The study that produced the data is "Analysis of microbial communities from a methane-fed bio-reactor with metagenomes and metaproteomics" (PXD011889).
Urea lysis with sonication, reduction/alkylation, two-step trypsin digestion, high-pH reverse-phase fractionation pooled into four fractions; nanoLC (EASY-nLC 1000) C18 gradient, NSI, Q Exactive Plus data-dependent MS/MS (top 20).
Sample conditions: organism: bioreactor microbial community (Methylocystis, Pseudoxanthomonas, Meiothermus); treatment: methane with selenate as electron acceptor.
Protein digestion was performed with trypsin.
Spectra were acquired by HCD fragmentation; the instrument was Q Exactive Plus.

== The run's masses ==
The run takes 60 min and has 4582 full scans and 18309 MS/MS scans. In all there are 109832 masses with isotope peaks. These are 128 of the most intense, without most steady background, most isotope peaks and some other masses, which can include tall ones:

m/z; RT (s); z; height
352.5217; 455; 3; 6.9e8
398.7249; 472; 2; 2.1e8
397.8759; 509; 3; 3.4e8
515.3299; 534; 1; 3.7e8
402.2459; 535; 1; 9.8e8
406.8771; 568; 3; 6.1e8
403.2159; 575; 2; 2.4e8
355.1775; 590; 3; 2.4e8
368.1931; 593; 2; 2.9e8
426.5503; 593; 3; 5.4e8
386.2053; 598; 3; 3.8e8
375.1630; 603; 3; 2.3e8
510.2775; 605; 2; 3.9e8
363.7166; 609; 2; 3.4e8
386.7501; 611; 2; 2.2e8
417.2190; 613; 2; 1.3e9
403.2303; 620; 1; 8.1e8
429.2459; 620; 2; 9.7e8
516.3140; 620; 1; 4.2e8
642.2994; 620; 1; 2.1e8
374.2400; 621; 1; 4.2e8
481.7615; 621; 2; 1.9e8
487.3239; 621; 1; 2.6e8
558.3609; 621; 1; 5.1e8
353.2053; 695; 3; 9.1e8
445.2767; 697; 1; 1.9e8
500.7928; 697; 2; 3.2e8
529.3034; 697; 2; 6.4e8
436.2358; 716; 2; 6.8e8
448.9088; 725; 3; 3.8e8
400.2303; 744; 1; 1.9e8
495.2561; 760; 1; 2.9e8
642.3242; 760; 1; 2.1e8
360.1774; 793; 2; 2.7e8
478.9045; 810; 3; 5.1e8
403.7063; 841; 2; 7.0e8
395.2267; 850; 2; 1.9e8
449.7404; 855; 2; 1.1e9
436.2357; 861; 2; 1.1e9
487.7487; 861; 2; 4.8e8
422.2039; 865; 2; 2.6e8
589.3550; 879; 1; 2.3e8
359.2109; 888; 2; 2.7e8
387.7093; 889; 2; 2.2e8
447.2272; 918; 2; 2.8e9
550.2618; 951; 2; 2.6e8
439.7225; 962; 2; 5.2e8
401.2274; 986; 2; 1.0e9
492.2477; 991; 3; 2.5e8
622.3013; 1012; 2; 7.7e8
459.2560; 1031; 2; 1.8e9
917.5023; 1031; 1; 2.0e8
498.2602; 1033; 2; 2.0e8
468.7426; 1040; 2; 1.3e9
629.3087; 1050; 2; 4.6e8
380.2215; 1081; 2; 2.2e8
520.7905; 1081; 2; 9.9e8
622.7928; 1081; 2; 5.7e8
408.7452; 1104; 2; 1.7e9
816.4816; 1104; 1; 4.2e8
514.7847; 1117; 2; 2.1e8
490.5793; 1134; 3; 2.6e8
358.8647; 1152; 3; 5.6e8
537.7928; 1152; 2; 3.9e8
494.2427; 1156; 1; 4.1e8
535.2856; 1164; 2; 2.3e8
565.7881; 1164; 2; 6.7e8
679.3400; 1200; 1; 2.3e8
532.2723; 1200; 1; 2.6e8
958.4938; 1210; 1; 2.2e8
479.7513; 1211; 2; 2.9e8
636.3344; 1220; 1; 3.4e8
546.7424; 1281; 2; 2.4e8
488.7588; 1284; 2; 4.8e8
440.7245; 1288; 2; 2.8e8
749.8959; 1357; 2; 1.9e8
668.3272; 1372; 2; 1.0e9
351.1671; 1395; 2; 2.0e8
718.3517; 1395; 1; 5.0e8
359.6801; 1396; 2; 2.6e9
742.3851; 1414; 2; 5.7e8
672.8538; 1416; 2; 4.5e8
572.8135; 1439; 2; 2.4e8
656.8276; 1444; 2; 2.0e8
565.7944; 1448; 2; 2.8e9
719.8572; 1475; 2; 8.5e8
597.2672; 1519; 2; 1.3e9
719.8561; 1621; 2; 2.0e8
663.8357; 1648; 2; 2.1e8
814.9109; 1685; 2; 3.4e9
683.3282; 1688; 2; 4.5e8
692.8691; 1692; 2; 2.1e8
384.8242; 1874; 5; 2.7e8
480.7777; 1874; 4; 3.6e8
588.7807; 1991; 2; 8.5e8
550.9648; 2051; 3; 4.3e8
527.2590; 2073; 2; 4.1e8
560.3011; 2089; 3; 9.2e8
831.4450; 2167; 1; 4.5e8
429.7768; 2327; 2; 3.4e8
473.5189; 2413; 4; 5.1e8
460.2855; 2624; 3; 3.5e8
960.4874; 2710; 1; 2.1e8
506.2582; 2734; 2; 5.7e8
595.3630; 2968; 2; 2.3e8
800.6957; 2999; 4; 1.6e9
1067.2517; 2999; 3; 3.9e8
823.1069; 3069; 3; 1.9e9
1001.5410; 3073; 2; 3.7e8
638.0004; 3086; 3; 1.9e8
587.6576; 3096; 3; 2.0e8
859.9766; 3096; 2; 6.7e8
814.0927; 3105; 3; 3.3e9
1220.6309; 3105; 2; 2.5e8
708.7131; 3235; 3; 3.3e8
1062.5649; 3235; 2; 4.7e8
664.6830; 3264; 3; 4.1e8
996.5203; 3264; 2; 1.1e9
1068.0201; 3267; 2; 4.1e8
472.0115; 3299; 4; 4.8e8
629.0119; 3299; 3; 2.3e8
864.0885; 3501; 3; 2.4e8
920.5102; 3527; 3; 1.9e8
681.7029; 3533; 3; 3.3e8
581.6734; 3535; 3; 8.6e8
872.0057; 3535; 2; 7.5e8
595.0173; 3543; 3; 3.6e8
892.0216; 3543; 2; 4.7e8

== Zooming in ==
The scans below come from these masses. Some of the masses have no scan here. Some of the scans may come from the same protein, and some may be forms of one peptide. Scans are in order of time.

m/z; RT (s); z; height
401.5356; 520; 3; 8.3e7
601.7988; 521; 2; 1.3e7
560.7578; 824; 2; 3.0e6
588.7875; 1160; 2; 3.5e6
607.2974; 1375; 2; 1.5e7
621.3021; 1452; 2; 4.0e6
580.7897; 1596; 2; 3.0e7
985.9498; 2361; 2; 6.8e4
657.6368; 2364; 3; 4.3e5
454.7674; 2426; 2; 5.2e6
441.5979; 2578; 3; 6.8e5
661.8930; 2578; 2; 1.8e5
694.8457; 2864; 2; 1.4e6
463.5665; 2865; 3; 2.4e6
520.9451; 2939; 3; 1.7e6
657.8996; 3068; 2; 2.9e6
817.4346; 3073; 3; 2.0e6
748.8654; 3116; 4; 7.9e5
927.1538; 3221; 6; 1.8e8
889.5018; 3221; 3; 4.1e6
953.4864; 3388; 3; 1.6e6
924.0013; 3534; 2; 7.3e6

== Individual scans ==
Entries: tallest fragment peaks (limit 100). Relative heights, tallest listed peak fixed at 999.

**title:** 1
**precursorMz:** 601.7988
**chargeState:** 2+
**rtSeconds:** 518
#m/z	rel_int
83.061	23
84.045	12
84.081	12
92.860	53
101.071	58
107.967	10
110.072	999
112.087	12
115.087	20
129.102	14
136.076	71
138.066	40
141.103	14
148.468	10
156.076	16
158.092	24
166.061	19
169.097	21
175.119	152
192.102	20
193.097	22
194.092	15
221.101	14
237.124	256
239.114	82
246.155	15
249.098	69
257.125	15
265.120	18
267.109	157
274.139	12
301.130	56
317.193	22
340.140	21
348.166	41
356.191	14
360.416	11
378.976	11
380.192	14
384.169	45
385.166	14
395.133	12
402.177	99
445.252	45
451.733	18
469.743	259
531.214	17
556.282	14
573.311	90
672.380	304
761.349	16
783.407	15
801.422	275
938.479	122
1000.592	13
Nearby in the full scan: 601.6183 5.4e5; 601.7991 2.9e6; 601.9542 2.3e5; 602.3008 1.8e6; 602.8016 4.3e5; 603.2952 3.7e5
Peptide matches:
* TYHEVQQAAR [99%]
Explained peaks:
m/z 175.12: y1
m/z 246.16: y2
m/z 317.19: y3
m/z 445.25: y4
m/z 573.31: y5
m/z 672.38: y6
m/z 801.42: y7
m/z 938.48: y8
m/z 469.74: y8 2+
m/z 265.12: b2
m/z 402.18: b3
m/z 531.21: b4
m/z 158.09: y1-NH3
m/z 556.28: y5-NH3
m/z 783.41: y7-H2O
m/z 384.17: b3-H2O
m/z 237.12: a2
m/z 239.11: internal-HE-CO
m/z 249.10: internal-HE-H2O
m/z 257.13: internal-QQ
m/z 267.11: internal-HE
m/z 301.13: internal-YH
m/z 356.19: internal-VQQ
m/z 84.05: Imm-E-H2O
m/z 101.07: Imm-Q
m/z 110.07: Imm-H
m/z 112.09: Imm-R-NH3
m/z 136.08: Imm-Y

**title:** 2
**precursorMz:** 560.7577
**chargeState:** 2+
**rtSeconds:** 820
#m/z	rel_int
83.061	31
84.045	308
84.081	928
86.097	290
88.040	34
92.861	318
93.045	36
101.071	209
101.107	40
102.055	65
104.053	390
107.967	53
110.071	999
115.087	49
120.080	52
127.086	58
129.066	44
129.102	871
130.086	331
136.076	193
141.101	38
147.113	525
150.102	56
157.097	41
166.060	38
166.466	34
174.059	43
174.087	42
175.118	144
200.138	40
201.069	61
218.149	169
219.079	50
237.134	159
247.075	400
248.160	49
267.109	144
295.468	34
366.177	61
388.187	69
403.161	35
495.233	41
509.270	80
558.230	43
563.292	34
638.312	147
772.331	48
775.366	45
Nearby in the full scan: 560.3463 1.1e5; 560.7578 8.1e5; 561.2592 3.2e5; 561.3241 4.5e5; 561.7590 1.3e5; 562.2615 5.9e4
Peptide matches:
* MDVHEYQAK [99%]
Explained peaks:
m/z 147.11: y1
m/z 218.15: y2
m/z 509.27: y4
m/z 638.31: y5
m/z 775.37: y6
m/z 388.19: y6 2+
m/z 495.23: y8 2+
m/z 247.08: b2
m/z 129.10: y1-H2O
m/z 130.09: y1-NH3
m/z 200.14: y2-H2O
m/z 219.08: a2
m/z 237.13: internal-VH
m/z 267.11: internal-HE
m/z 366.18: internal-VHE
m/z 558.23: internal-HEYQ
m/z 84.05: Imm-E-H2O
m/z 84.08: Imm-K-NH3
m/z 88.04: Imm-D
m/z 101.07: Imm-Q
m/z 101.11: Imm-K
m/z 102.06: Imm-E
m/z 104.05: Imm-M
m/z 110.07: Imm-H
m/z 136.08: Imm-Y

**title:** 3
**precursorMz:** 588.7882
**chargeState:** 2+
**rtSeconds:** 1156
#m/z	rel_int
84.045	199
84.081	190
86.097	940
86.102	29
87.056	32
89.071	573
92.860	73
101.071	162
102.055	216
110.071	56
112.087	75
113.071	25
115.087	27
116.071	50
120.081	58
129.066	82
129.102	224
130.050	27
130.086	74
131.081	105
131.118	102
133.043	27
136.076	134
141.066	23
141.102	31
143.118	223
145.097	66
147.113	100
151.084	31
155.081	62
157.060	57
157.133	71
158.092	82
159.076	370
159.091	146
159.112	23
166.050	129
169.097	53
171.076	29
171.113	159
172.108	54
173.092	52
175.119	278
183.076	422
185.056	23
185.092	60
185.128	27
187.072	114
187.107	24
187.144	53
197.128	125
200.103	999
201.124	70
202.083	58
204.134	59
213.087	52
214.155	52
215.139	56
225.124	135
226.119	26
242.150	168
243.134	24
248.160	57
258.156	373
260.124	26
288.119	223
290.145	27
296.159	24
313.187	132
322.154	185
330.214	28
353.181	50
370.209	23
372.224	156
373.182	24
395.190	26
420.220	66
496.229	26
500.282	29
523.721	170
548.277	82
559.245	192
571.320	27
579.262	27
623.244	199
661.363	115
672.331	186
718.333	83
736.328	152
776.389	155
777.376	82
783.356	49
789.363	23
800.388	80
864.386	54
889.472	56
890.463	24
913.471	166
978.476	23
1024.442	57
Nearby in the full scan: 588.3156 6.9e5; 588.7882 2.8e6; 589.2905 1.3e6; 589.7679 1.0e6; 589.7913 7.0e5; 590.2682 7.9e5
Peptide matches:
* AQIQIGEDM[+15.9949]R [99%]
Explained peaks:
m/z 175.12: y1
m/z 322.15: y2
m/z 623.24: y5
m/z 736.33: y6
m/z 864.39: y7
m/z 200.10: b2
m/z 313.19: b3
m/z 158.09: y1-NH3
m/z 258.16: y2-CH4SO
m/z 373.18: y3-CH4SO
m/z 559.25: y5-CH4SO
m/z 672.33: y6-CH4SO
m/z 800.39: y7-CH4SO
m/z 913.47: y8-CH4SO
m/z 183.08: b2-NH3
m/z 296.16: b3-NH3
m/z 172.11: a2
m/z 370.21: internal-QIQ
m/z 84.05: Imm-E-H2O
m/z 86.10: Imm-L/I
m/z 101.07: Imm-Q
m/z 102.06: Imm-E
m/z 112.09: Imm-R-NH3

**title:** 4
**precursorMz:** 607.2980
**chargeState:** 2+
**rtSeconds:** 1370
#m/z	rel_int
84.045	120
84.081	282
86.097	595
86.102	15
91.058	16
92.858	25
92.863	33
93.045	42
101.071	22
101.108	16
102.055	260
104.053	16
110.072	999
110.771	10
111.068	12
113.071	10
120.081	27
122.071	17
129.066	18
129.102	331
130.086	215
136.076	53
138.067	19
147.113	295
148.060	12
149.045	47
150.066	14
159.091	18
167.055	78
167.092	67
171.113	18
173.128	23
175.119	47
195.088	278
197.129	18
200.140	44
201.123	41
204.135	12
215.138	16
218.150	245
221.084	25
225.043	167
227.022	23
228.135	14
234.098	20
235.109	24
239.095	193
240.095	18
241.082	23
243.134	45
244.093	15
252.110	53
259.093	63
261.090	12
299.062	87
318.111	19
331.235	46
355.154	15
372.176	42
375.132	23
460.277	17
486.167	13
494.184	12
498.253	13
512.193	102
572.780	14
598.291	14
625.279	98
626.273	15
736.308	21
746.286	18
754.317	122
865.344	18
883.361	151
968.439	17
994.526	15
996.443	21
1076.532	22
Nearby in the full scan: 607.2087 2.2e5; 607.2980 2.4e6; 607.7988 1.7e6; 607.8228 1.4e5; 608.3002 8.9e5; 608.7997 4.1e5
Peptide matches: unknown

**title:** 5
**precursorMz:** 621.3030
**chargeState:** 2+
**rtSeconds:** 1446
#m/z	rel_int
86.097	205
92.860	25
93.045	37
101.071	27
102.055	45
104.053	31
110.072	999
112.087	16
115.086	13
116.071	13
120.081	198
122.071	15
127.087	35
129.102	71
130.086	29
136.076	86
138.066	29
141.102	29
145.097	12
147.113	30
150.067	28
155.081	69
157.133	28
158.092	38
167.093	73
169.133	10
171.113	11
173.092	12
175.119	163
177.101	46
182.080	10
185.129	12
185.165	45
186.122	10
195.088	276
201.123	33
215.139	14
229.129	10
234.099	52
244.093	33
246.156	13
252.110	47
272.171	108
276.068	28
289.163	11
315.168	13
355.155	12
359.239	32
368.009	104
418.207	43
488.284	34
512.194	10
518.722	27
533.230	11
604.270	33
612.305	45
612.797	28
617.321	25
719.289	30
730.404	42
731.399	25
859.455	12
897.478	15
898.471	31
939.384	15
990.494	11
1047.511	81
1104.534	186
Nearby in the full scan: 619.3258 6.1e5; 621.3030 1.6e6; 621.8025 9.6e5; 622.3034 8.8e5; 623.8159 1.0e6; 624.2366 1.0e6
Peptide matches: no confident match

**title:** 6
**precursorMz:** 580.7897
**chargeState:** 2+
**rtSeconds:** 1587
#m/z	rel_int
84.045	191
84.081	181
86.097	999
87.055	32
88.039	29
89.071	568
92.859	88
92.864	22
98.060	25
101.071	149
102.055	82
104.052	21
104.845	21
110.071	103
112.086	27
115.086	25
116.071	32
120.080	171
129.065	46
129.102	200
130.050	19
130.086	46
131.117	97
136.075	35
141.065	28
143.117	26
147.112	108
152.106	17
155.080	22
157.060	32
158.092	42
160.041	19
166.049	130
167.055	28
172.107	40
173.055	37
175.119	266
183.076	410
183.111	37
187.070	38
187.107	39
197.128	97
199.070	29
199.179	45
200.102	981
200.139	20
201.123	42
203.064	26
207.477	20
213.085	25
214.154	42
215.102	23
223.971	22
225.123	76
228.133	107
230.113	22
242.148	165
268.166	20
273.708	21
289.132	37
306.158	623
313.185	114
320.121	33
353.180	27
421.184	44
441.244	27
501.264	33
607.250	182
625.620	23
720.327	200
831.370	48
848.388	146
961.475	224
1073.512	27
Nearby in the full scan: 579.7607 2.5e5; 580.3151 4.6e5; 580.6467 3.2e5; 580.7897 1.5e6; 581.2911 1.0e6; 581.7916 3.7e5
Relative to scan 3, this peptide measures about 16.00 Da lighter. Recurring here: that scan's b2, b3 and y1. Shifted by that mass: scan 3's y2 to 306.16, y5 to 607.25, y6 to 720.33, y7 to 848.39.
Peptide matches:
* AQIQIGEDMR [99%]
Explained peaks:
m/z 175.12: y1
m/z 306.16: y2
m/z 421.18: y3
m/z 607.25: y5
m/z 720.33: y6
m/z 848.39: y7
m/z 961.48: y8
m/z 200.10: b2
m/z 313.19: b3
m/z 441.24: b4
m/z 158.09: y1-NH3
m/z 289.13: y2-NH3
m/z 831.37: y7-NH3
m/z 183.08: b2-NH3
m/z 172.11: a2
m/z 187.07: internal-GE
m/z 214.15: internal-QI-CO
m/z 242.15: internal-QI
m/z 84.05: Imm-E-H2O
m/z 86.10: Imm-L/I
m/z 88.04: Imm-D
m/z 101.07: Imm-Q
m/z 102.06: Imm-E
m/z 104.05: Imm-M
m/z 112.09: Imm-R-NH3

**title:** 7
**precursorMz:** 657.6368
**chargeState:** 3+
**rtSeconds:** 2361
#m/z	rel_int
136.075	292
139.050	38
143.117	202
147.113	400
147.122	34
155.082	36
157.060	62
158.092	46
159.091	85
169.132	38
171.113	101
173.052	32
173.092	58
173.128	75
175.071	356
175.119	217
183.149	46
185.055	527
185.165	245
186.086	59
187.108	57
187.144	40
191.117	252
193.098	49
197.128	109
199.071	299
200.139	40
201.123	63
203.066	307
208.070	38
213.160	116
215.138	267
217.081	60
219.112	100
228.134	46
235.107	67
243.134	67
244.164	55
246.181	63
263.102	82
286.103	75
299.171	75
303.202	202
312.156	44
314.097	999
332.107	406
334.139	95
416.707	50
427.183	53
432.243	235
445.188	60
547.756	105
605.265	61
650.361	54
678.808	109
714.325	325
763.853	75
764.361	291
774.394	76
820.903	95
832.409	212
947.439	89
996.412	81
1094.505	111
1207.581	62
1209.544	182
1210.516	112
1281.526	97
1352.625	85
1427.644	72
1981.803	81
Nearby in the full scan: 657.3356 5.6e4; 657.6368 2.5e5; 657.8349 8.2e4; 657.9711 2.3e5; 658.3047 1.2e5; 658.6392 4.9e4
Peptide matches:
* DSEIVAFDFDERDEGVK [99%]
Explained peaks:
m/z 147.11: y1
m/z 246.18: y2
m/z 303.20: y3
m/z 432.24: y4
m/z 832.41: y7
m/z 416.71: y7 2+
m/z 947.44: y8
m/z 1094.51: y9
m/z 547.76: y9 2+
m/z 1209.54: y10
m/z 605.27: y10 2+
m/z 678.81: y11 2+
m/z 1427.64: y12
m/z 714.33: y12 2+
m/z 763.85: y13 2+
m/z 203.07: b2
m/z 332.11: b3
m/z 445.19: b4
m/z 185.06: b2-H2O
m/z 314.10: b3-H2O
m/z 427.18: b4-H2O
m/z 175.07: a2
m/z 143.12: internal-VA-CO
m/z 171.11: internal-VA
m/z 185.17: internal-IV-CO
m/z 191.12: internal-AF-CO
m/z 199.07: internal-SE-H2O
m/z 213.16: internal-IV
m/z 215.14: internal-EI-CO
m/z 217.08: internal-SE
m/z 219.11: internal-AF
m/z 235.11: internal-FD-CO
m/z 243.13: internal-EI
m/z 263.10: internal-FD
m/z 334.14: internal-AFD

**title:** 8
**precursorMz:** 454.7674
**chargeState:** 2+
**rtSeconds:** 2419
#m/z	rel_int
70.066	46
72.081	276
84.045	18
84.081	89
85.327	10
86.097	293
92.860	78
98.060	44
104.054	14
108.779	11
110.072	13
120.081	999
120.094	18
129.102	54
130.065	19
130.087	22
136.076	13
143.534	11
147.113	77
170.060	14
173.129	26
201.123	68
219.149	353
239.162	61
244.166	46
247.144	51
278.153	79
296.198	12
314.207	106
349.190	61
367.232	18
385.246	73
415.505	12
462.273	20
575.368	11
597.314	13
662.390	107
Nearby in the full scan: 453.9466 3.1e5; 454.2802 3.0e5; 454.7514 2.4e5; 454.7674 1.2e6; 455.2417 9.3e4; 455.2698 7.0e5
Peptide matches:
* FVSLLAMK [99%]
Explained peaks:
m/z 147.11: y1
m/z 278.15: y2
m/z 349.19: y3
m/z 462.27: y4
m/z 662.39: y6
m/z 247.14: b2
m/z 129.10: y1-H2O
m/z 130.09: y1-NH3
m/z 219.15: a2
m/z 173.13: internal-SL-CO
m/z 201.12: internal-SL
m/z 296.20: internal-SLL-H2O
m/z 314.21: internal-SLL
m/z 385.25: internal-SLLA
m/z 72.08: Imm-V
m/z 84.08: Imm-K-NH3
m/z 86.10: Imm-L/I
m/z 104.05: Imm-M
m/z 120.08: Imm-F

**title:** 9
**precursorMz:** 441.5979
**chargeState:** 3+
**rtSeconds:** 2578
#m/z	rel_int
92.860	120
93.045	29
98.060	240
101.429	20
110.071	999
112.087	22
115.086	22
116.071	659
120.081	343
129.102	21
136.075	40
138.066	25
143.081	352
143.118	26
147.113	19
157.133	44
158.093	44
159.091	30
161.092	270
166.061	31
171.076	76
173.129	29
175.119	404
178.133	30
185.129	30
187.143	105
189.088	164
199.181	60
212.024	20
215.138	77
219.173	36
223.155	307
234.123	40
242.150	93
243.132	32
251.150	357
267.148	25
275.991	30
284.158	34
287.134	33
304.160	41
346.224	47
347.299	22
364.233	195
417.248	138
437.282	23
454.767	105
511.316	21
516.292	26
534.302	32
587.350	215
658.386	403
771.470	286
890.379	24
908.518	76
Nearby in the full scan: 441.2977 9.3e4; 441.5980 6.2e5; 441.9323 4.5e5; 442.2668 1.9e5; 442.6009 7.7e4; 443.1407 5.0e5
Peptide matches:
* STLLHIAGLLER [99%]
Explained peaks:
m/z 175.12: y1
m/z 304.16: y2
m/z 417.25: y3
m/z 587.35: y5
m/z 658.39: y6
m/z 771.47: y7
m/z 908.52: y8
m/z 454.77: y8 2+
m/z 511.32: y9 2+
m/z 189.09: b2
m/z 158.09: y1-NH3
m/z 287.13: y2-NH3
m/z 171.08: b2-H2O
m/z 284.16: b3-H2O
m/z 534.30: b5-H2O
m/z 161.09: a2
m/z 157.13: internal-IA-CO
m/z 185.13: internal-IA
m/z 187.14: internal-TL-CO
m/z 215.14: internal-TL
m/z 223.16: internal-LH-CO
m/z 242.15: internal-IAG
m/z 243.13: internal-LE
m/z 251.15: internal-LH
m/z 364.23: internal-LLH
m/z 110.07: Imm-H
m/z 112.09: Imm-R-NH3

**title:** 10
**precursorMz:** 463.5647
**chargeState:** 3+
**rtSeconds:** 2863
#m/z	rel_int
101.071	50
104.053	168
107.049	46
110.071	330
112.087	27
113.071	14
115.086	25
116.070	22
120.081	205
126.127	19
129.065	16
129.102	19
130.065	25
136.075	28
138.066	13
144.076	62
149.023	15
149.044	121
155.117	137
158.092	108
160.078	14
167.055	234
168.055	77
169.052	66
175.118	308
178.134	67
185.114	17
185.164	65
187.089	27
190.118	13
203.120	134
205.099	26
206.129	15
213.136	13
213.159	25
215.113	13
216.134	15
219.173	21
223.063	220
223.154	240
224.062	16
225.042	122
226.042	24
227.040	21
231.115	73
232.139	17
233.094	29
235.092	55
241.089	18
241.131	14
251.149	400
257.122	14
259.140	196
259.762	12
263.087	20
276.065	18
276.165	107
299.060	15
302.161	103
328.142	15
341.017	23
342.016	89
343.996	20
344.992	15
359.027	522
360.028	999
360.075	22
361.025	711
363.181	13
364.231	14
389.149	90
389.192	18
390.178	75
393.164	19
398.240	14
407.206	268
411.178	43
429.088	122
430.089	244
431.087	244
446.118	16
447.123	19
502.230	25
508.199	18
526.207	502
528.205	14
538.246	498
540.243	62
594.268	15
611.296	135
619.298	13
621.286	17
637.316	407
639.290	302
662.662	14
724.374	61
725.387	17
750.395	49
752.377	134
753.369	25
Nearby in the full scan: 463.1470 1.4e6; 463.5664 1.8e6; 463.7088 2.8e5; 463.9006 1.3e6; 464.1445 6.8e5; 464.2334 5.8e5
Peptide matches:
* HLC[+57.0215]DLLVMMTR [99%]
Explained peaks:
m/z 175.12: y1
m/z 276.17: y2
m/z 407.21: y3
m/z 538.25: y4
m/z 637.32: y5
m/z 750.40: y6
m/z 251.15: b2
m/z 411.18: b3
m/z 526.21: b4
m/z 639.29: b5
m/z 752.38: b6
m/z 158.09: y1-NH3
m/z 259.14: y2-NH3
m/z 389.19: y3-H2O
m/z 390.18: y3-NH3
m/z 619.30: y5-H2O
m/z 508.20: b4-H2O
m/z 223.15: a2
m/z 611.30: a5
m/z 185.16: internal-LV-CO
m/z 203.12: internal-VM-CO
m/z 205.10: internal-MT-CO
m/z 213.16: internal-LV
m/z 231.12: internal-VM
m/z 233.09: internal-MT
m/z 235.09: internal-MM-CO
m/z 263.09: internal-MM
m/z 276.07: internal-C[+57.0215]D
m/z 389.15: internal-LC[+57.0215]D
m/z 502.23: internal-LC[+57.0215]DL
m/z 104.05: Imm-M
m/z 110.07: Imm-H
m/z 112.09: Imm-R-NH3

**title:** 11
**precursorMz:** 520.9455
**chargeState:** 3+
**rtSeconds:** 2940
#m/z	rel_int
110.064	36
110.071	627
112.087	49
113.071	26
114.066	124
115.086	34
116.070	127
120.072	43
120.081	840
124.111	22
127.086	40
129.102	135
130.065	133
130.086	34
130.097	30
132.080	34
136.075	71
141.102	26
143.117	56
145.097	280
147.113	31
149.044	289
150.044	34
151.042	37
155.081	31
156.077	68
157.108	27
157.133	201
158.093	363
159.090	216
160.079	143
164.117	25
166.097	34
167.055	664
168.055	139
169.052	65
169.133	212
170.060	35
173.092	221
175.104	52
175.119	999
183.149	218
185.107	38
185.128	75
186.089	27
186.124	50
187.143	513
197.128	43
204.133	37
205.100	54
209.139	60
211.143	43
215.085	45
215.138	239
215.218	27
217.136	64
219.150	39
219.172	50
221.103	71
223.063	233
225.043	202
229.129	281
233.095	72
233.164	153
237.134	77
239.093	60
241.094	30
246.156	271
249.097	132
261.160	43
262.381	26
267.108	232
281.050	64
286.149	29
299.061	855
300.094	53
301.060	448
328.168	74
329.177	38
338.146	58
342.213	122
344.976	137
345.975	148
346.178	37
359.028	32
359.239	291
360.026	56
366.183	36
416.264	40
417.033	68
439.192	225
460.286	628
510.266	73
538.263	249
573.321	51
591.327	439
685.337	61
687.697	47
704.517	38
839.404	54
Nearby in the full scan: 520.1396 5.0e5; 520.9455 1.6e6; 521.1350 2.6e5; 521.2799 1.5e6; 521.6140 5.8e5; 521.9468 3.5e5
Peptide matches:
* TAEHVFATLMTLAR [99%]
Explained peaks:
m/z 175.12: y1
m/z 246.16: y2
m/z 359.24: y3
m/z 460.29: y4
m/z 591.33: y5
m/z 173.09: b2
m/z 439.19: b4
m/z 538.26: b5
m/z 157.11: y1-H2O
m/z 158.09: y1-NH3
m/z 229.13: y2-NH3
m/z 342.21: y3-NH3
m/z 573.32: y5-H2O
m/z 155.08: b2-H2O
m/z 839.40: b8-H2O
m/z 145.10: a2
m/z 510.27: a5
m/z 157.13: internal-LA-CO
m/z 185.13: internal-LA
m/z 187.14: internal-TL-CO
m/z 197.13: internal-TL-H2O
m/z 205.10: internal-MT-CO
m/z 209.14: internal-HV-CO
m/z 215.09: internal-MT-H2O
m/z 215.14: internal-TL
m/z 233.10: internal-MT
m/z 237.13: internal-HV
m/z 249.10: internal-EH-H2O
m/z 267.11: internal-EH
m/z 328.17: internal-TLM-H2O
m/z 338.15: internal-AEH
m/z 346.18: internal-TLM
m/z 110.07: Imm-H
m/z 112.09: Imm-R-NH3
m/z 120.08: Imm-F

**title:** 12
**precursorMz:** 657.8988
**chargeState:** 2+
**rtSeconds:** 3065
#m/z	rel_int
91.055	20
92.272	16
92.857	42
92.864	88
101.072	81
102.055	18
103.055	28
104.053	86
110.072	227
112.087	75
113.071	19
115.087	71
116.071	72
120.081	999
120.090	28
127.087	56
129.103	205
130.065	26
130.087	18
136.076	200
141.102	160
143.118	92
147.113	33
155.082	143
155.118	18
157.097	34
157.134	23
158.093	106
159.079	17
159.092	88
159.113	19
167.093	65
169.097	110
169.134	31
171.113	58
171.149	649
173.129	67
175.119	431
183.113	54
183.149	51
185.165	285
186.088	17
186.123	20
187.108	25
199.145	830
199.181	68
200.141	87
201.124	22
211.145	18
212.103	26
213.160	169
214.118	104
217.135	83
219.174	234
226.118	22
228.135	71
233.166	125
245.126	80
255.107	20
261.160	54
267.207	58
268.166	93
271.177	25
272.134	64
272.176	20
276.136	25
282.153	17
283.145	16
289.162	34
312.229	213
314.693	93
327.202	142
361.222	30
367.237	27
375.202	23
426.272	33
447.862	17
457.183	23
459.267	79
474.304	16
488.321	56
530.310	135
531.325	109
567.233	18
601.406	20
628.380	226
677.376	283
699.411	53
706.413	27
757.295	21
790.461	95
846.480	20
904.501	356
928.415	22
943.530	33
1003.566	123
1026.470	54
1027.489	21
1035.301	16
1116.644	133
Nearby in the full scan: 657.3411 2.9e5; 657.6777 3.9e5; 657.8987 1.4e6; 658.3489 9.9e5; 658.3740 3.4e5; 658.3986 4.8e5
Peptide matches:
* VVLVNIFAGINR [99%]
Explained peaks:
m/z 175.12: y1
m/z 289.16: y2
m/z 459.27: y4
m/z 530.31: y5
m/z 677.38: y6
m/z 790.46: y7
m/z 904.50: y8
m/z 1003.57: y9
m/z 1116.64: y10
m/z 199.15: b2
m/z 312.23: b3
m/z 158.09: y1-NH3
m/z 272.13: y2-NH3
m/z 171.15: a2
m/z 143.12: internal-GI-CO
m/z 171.11: internal-GI
m/z 185.17: internal-VL-CO
m/z 186.12: internal-VN-CO
m/z 200.14: internal-NI-CO
m/z 213.16: internal-VL
m/z 214.12: internal-VN
m/z 228.14: internal-NI
m/z 233.17: internal-IF-CO
m/z 261.16: internal-IF
m/z 276.14: internal-FAG
m/z 327.20: internal-LVN
m/z 375.20: internal-NIF
m/z 426.27: internal-VLVN
m/z 112.09: Imm-R-NH3
m/z 120.08: Imm-F

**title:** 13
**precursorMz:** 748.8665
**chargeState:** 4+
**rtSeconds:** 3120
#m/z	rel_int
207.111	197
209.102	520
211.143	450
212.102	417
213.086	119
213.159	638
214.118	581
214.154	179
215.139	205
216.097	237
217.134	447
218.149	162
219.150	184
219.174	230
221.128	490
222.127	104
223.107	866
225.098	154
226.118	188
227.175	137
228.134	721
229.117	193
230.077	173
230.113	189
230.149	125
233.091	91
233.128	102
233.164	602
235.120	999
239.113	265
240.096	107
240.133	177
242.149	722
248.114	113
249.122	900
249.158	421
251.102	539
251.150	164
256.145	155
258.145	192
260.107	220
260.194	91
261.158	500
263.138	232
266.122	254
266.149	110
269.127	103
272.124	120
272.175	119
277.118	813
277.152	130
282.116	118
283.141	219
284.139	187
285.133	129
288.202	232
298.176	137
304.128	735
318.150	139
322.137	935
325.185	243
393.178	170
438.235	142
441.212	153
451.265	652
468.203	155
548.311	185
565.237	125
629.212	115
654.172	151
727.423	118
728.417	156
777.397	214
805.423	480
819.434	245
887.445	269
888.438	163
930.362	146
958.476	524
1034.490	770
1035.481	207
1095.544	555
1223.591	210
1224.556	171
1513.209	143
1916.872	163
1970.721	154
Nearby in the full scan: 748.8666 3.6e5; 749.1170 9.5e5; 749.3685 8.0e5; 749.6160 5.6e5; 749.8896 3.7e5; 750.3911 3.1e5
Peptide matches:
* NDPHTLVEGALIASFAMGAHAC[+57.0215]YIYIR as its M+2 isotope [85%]
Explained peaks:
m/z 288.20: y2
m/z 451.27: y3
m/z 727.42: y5
m/z 887.45: y6
m/z 958.48: y7
m/z 1095.54: y8
m/z 1223.59: y10
m/z 230.08: b2
m/z 565.24: b5
m/z 777.40: b7
m/z 1034.49: b10
m/z 888.44: b8-H2O

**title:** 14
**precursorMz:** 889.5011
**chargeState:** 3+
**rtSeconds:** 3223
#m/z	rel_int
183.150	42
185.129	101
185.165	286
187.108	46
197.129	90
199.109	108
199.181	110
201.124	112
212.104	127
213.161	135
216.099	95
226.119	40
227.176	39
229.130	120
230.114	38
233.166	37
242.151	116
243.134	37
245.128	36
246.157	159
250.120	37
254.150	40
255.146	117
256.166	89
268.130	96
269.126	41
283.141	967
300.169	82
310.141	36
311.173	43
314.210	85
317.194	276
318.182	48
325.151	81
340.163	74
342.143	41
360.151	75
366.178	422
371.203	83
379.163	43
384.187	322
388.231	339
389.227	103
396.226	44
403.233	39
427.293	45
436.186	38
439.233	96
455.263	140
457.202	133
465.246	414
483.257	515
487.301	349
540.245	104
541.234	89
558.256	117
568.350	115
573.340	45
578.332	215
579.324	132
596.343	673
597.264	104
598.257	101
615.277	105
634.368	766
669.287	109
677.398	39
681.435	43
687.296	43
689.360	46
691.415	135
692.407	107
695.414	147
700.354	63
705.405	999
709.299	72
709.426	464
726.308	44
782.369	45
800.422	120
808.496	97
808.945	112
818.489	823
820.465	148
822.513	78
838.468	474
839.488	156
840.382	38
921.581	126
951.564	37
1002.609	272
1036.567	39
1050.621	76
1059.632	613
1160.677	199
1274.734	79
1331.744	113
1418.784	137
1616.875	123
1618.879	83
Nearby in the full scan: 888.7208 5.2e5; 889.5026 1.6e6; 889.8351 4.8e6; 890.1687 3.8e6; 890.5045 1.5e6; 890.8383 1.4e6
Peptide matches:
* IAPGRTVLIEPTSGNTGIALAFVAAAR [99%]
Explained peaks:
m/z 246.16: y2
m/z 317.19: y3
m/z 388.23: y4
m/z 487.30: y5
m/z 634.37: y6
m/z 705.41: y7
m/z 818.49: y8
m/z 1002.61: y10
m/z 1059.63: y11
m/z 1160.68: y12
m/z 1274.73: y13
m/z 1331.74: y14
m/z 1418.78: y15
m/z 1616.88: y17
m/z 808.95: y17 2+
m/z 185.13: b2
m/z 596.34: b6
m/z 695.41: b7
m/z 808.50: b8
m/z 921.58: b9
m/z 1050.62: b10
m/z 229.13: y2-NH3
m/z 300.17: y3-NH3
m/z 371.20: y4-NH3
m/z 800.42: y17-NH3 2+
m/z 578.33: b6-H2O
m/z 579.32: b6-NH3
m/z 185.17: internal-VL-CO
m/z 199.11: internal-PT
m/z 199.18: internal-LI-CO
m/z 201.12: internal-TV
m/z 213.16: internal-VL
m/z 216.10: internal-NT
m/z 226.12: internal-APG
m/z 227.18: internal-LI
m/z 242.15: internal-GIA
m/z 243.13: internal-IE
m/z 256.17: internal-ALA
m/z 314.21: internal-TVL
m/z 318.18: internal-AFV
m/z 360.15: internal-TSGN
m/z 403.23: internal-ALAF
m/z 427.29: internal-TVLI
m/z 457.20: internal-PTSGN
m/z 558.26: internal-PTSGNT

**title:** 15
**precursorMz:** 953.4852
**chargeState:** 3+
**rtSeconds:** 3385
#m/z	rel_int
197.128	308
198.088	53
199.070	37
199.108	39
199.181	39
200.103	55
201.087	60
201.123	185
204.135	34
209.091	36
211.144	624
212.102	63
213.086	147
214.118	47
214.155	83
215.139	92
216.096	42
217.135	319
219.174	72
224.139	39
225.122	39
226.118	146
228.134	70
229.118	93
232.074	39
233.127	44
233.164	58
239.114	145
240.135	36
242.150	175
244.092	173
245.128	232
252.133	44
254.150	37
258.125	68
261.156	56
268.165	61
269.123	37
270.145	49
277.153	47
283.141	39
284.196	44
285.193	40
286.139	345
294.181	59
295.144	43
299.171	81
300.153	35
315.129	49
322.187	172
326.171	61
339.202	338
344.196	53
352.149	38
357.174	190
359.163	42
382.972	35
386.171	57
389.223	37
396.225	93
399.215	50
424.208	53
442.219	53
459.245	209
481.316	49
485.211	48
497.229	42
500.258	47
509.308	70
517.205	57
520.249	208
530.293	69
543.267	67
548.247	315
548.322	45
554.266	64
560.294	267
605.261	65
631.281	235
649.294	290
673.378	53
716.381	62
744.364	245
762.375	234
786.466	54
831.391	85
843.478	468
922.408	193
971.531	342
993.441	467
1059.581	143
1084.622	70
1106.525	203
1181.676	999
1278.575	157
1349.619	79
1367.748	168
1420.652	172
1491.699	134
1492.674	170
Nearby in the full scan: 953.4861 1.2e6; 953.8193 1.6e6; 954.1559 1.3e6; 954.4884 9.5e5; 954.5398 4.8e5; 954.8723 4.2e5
Peptide matches:
* [-17.0265]-QIEGHTIC[+57.0215]ALGDAAAWPIQGLITHFR [99%]
Explained peaks:
m/z 322.19: y2
m/z 459.25: y3
m/z 560.29: y4
m/z 673.38: y5
m/z 786.47: y6
m/z 843.48: y7
m/z 971.53: y8
m/z 1084.62: y9
m/z 1181.68: y10
m/z 1367.75: y11
m/z 225.12: b2
m/z 548.25: b5
m/z 649.29: b6
m/z 762.38: b7
m/z 922.41: b8
m/z 993.44: b9
m/z 497.23: b9 2+
m/z 1106.53: b10
m/z 1278.58: b12
m/z 1349.62: b13
m/z 1420.65: b14
m/z 1491.70: b15
m/z 442.22: y3-NH3
m/z 543.27: y4-NH3
m/z 631.28: b6-H2O
m/z 744.36: b7-H2O
m/z 197.13: a2
m/z 326.17: a3
m/z 520.25: a5
m/z 211.14: internal-PI
m/z 214.12: internal-AAA
m/z 214.16: internal-IQ-CO
m/z 215.14: internal-TI
m/z 232.07: internal-C[+57.0215]A
m/z 239.11: internal-HT
m/z 242.15: internal-IQ
m/z 244.09: internal-GDA
m/z 258.13: internal-AW
m/z 284.20: internal-GLI
m/z 286.14: internal-LGD
m/z 299.17: internal-IQG
m/z 300.15: internal-IEG
m/z 315.13: internal-GDAA
m/z 339.20: internal-PIQ
m/z 357.17: internal-ALGD
m/z 396.23: internal-PIQG
m/z 509.31: internal-PIQGL

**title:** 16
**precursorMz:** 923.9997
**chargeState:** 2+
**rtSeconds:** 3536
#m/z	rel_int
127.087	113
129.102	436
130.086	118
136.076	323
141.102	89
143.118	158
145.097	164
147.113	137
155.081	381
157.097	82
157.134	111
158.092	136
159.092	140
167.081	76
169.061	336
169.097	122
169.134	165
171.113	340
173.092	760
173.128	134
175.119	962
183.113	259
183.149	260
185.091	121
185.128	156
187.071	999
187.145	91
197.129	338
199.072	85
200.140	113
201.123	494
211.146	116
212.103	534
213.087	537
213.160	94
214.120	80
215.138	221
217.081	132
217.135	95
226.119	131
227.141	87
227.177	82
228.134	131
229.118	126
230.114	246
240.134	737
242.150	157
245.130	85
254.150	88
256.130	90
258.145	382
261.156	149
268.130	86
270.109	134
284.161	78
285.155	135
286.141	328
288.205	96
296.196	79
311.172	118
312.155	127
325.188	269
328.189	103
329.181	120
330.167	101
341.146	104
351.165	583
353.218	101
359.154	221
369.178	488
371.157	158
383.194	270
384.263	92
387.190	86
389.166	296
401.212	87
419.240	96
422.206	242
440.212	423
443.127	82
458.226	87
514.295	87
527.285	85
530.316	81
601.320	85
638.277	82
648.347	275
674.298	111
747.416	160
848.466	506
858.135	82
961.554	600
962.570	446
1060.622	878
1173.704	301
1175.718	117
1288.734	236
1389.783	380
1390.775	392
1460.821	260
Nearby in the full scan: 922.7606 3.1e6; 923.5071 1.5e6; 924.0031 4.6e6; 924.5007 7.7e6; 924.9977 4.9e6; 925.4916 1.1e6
Peptide matches: unassigned

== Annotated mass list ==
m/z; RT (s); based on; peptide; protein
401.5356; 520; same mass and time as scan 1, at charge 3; TYHEVQQAAR; sucC
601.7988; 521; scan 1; TYHEVQQAAR; sucC
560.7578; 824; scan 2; MDVHEYQAK; sucC
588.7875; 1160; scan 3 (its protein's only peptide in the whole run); AQIQIGEDM[+15.9949]R; Porin (A0A9W6LRP9) (rests on one peptide)
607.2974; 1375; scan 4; unlabelled; -
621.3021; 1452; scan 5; unlabelled; -
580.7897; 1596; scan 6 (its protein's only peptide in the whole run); AQIQIGEDMR; Porin (A0A9W6LRP9) (rests on one peptide)
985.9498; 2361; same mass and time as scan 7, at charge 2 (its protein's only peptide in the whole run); DSEIVAFDFDERDEGVK; ppsA (rests on one peptide)
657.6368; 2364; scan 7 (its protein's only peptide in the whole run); DSEIVAFDFDERDEGVK; ppsA (rests on one peptide)
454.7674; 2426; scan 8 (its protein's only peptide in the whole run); FVSLLAMK; hisD (rests on one peptide)
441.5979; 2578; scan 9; STLLHIAGLLER; lolD
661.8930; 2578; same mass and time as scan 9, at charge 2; STLLHIAGLLER; lolD
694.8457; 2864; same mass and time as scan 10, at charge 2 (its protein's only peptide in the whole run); HLC[+57.0215]DLLVMMTR; Universal stress protein (A0ABX6EIU0) (rests on one peptide)
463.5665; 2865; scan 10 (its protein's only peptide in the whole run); HLC[+57.0215]DLLVMMTR; Universal stress protein (A0ABX6EIU0) (rests on one peptide)
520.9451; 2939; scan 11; TAEHVFATLMTLAR; lolD
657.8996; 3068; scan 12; VVLVNIFAGINR; sucC
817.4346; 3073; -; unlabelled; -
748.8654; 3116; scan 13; NDPHTLVEGALIASFAMGAHAC[+57.0215]YIYIR as its M+2 isotope; nuoF
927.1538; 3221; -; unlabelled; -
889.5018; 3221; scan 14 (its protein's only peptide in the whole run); IAPGRTVLIEPTSGNTGIALAFVAAAR; cysteine synthase (A0A9W6GXR1) (rests on one peptide)
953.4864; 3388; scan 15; [-17.0265]-QIEGHTIC[+57.0215]ALGDAAAWPIQGLITHFR; nuoF
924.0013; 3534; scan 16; unlabelled; -

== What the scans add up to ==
- Scans 1, 2 and 12: 3 peptides of Succinate--CoA ligase [ADP-forming] subunit beta (sucC, A0ABX6EIR5, Methylocystis rosea). These scans cover residues 1-9, 65-74 and 313-324 of its 390 residues.
- Scans 9 and 11: 2 peptides of Lipoprotein-releasing system ATP-binding protein LolD (lolD, A0A9W6GW98, Methylocystis echinoides). These scans cover residues 49-60 and 180-193 of its 227 residues.
- Scans 13 and 15: 2 peptides of NADH-quinone oxidoreductase subunit F (nuoF, A0ABX6EIA7, Methylocystis rosea). These scans cover residues 101-127 and 385-410 of its 434 residues.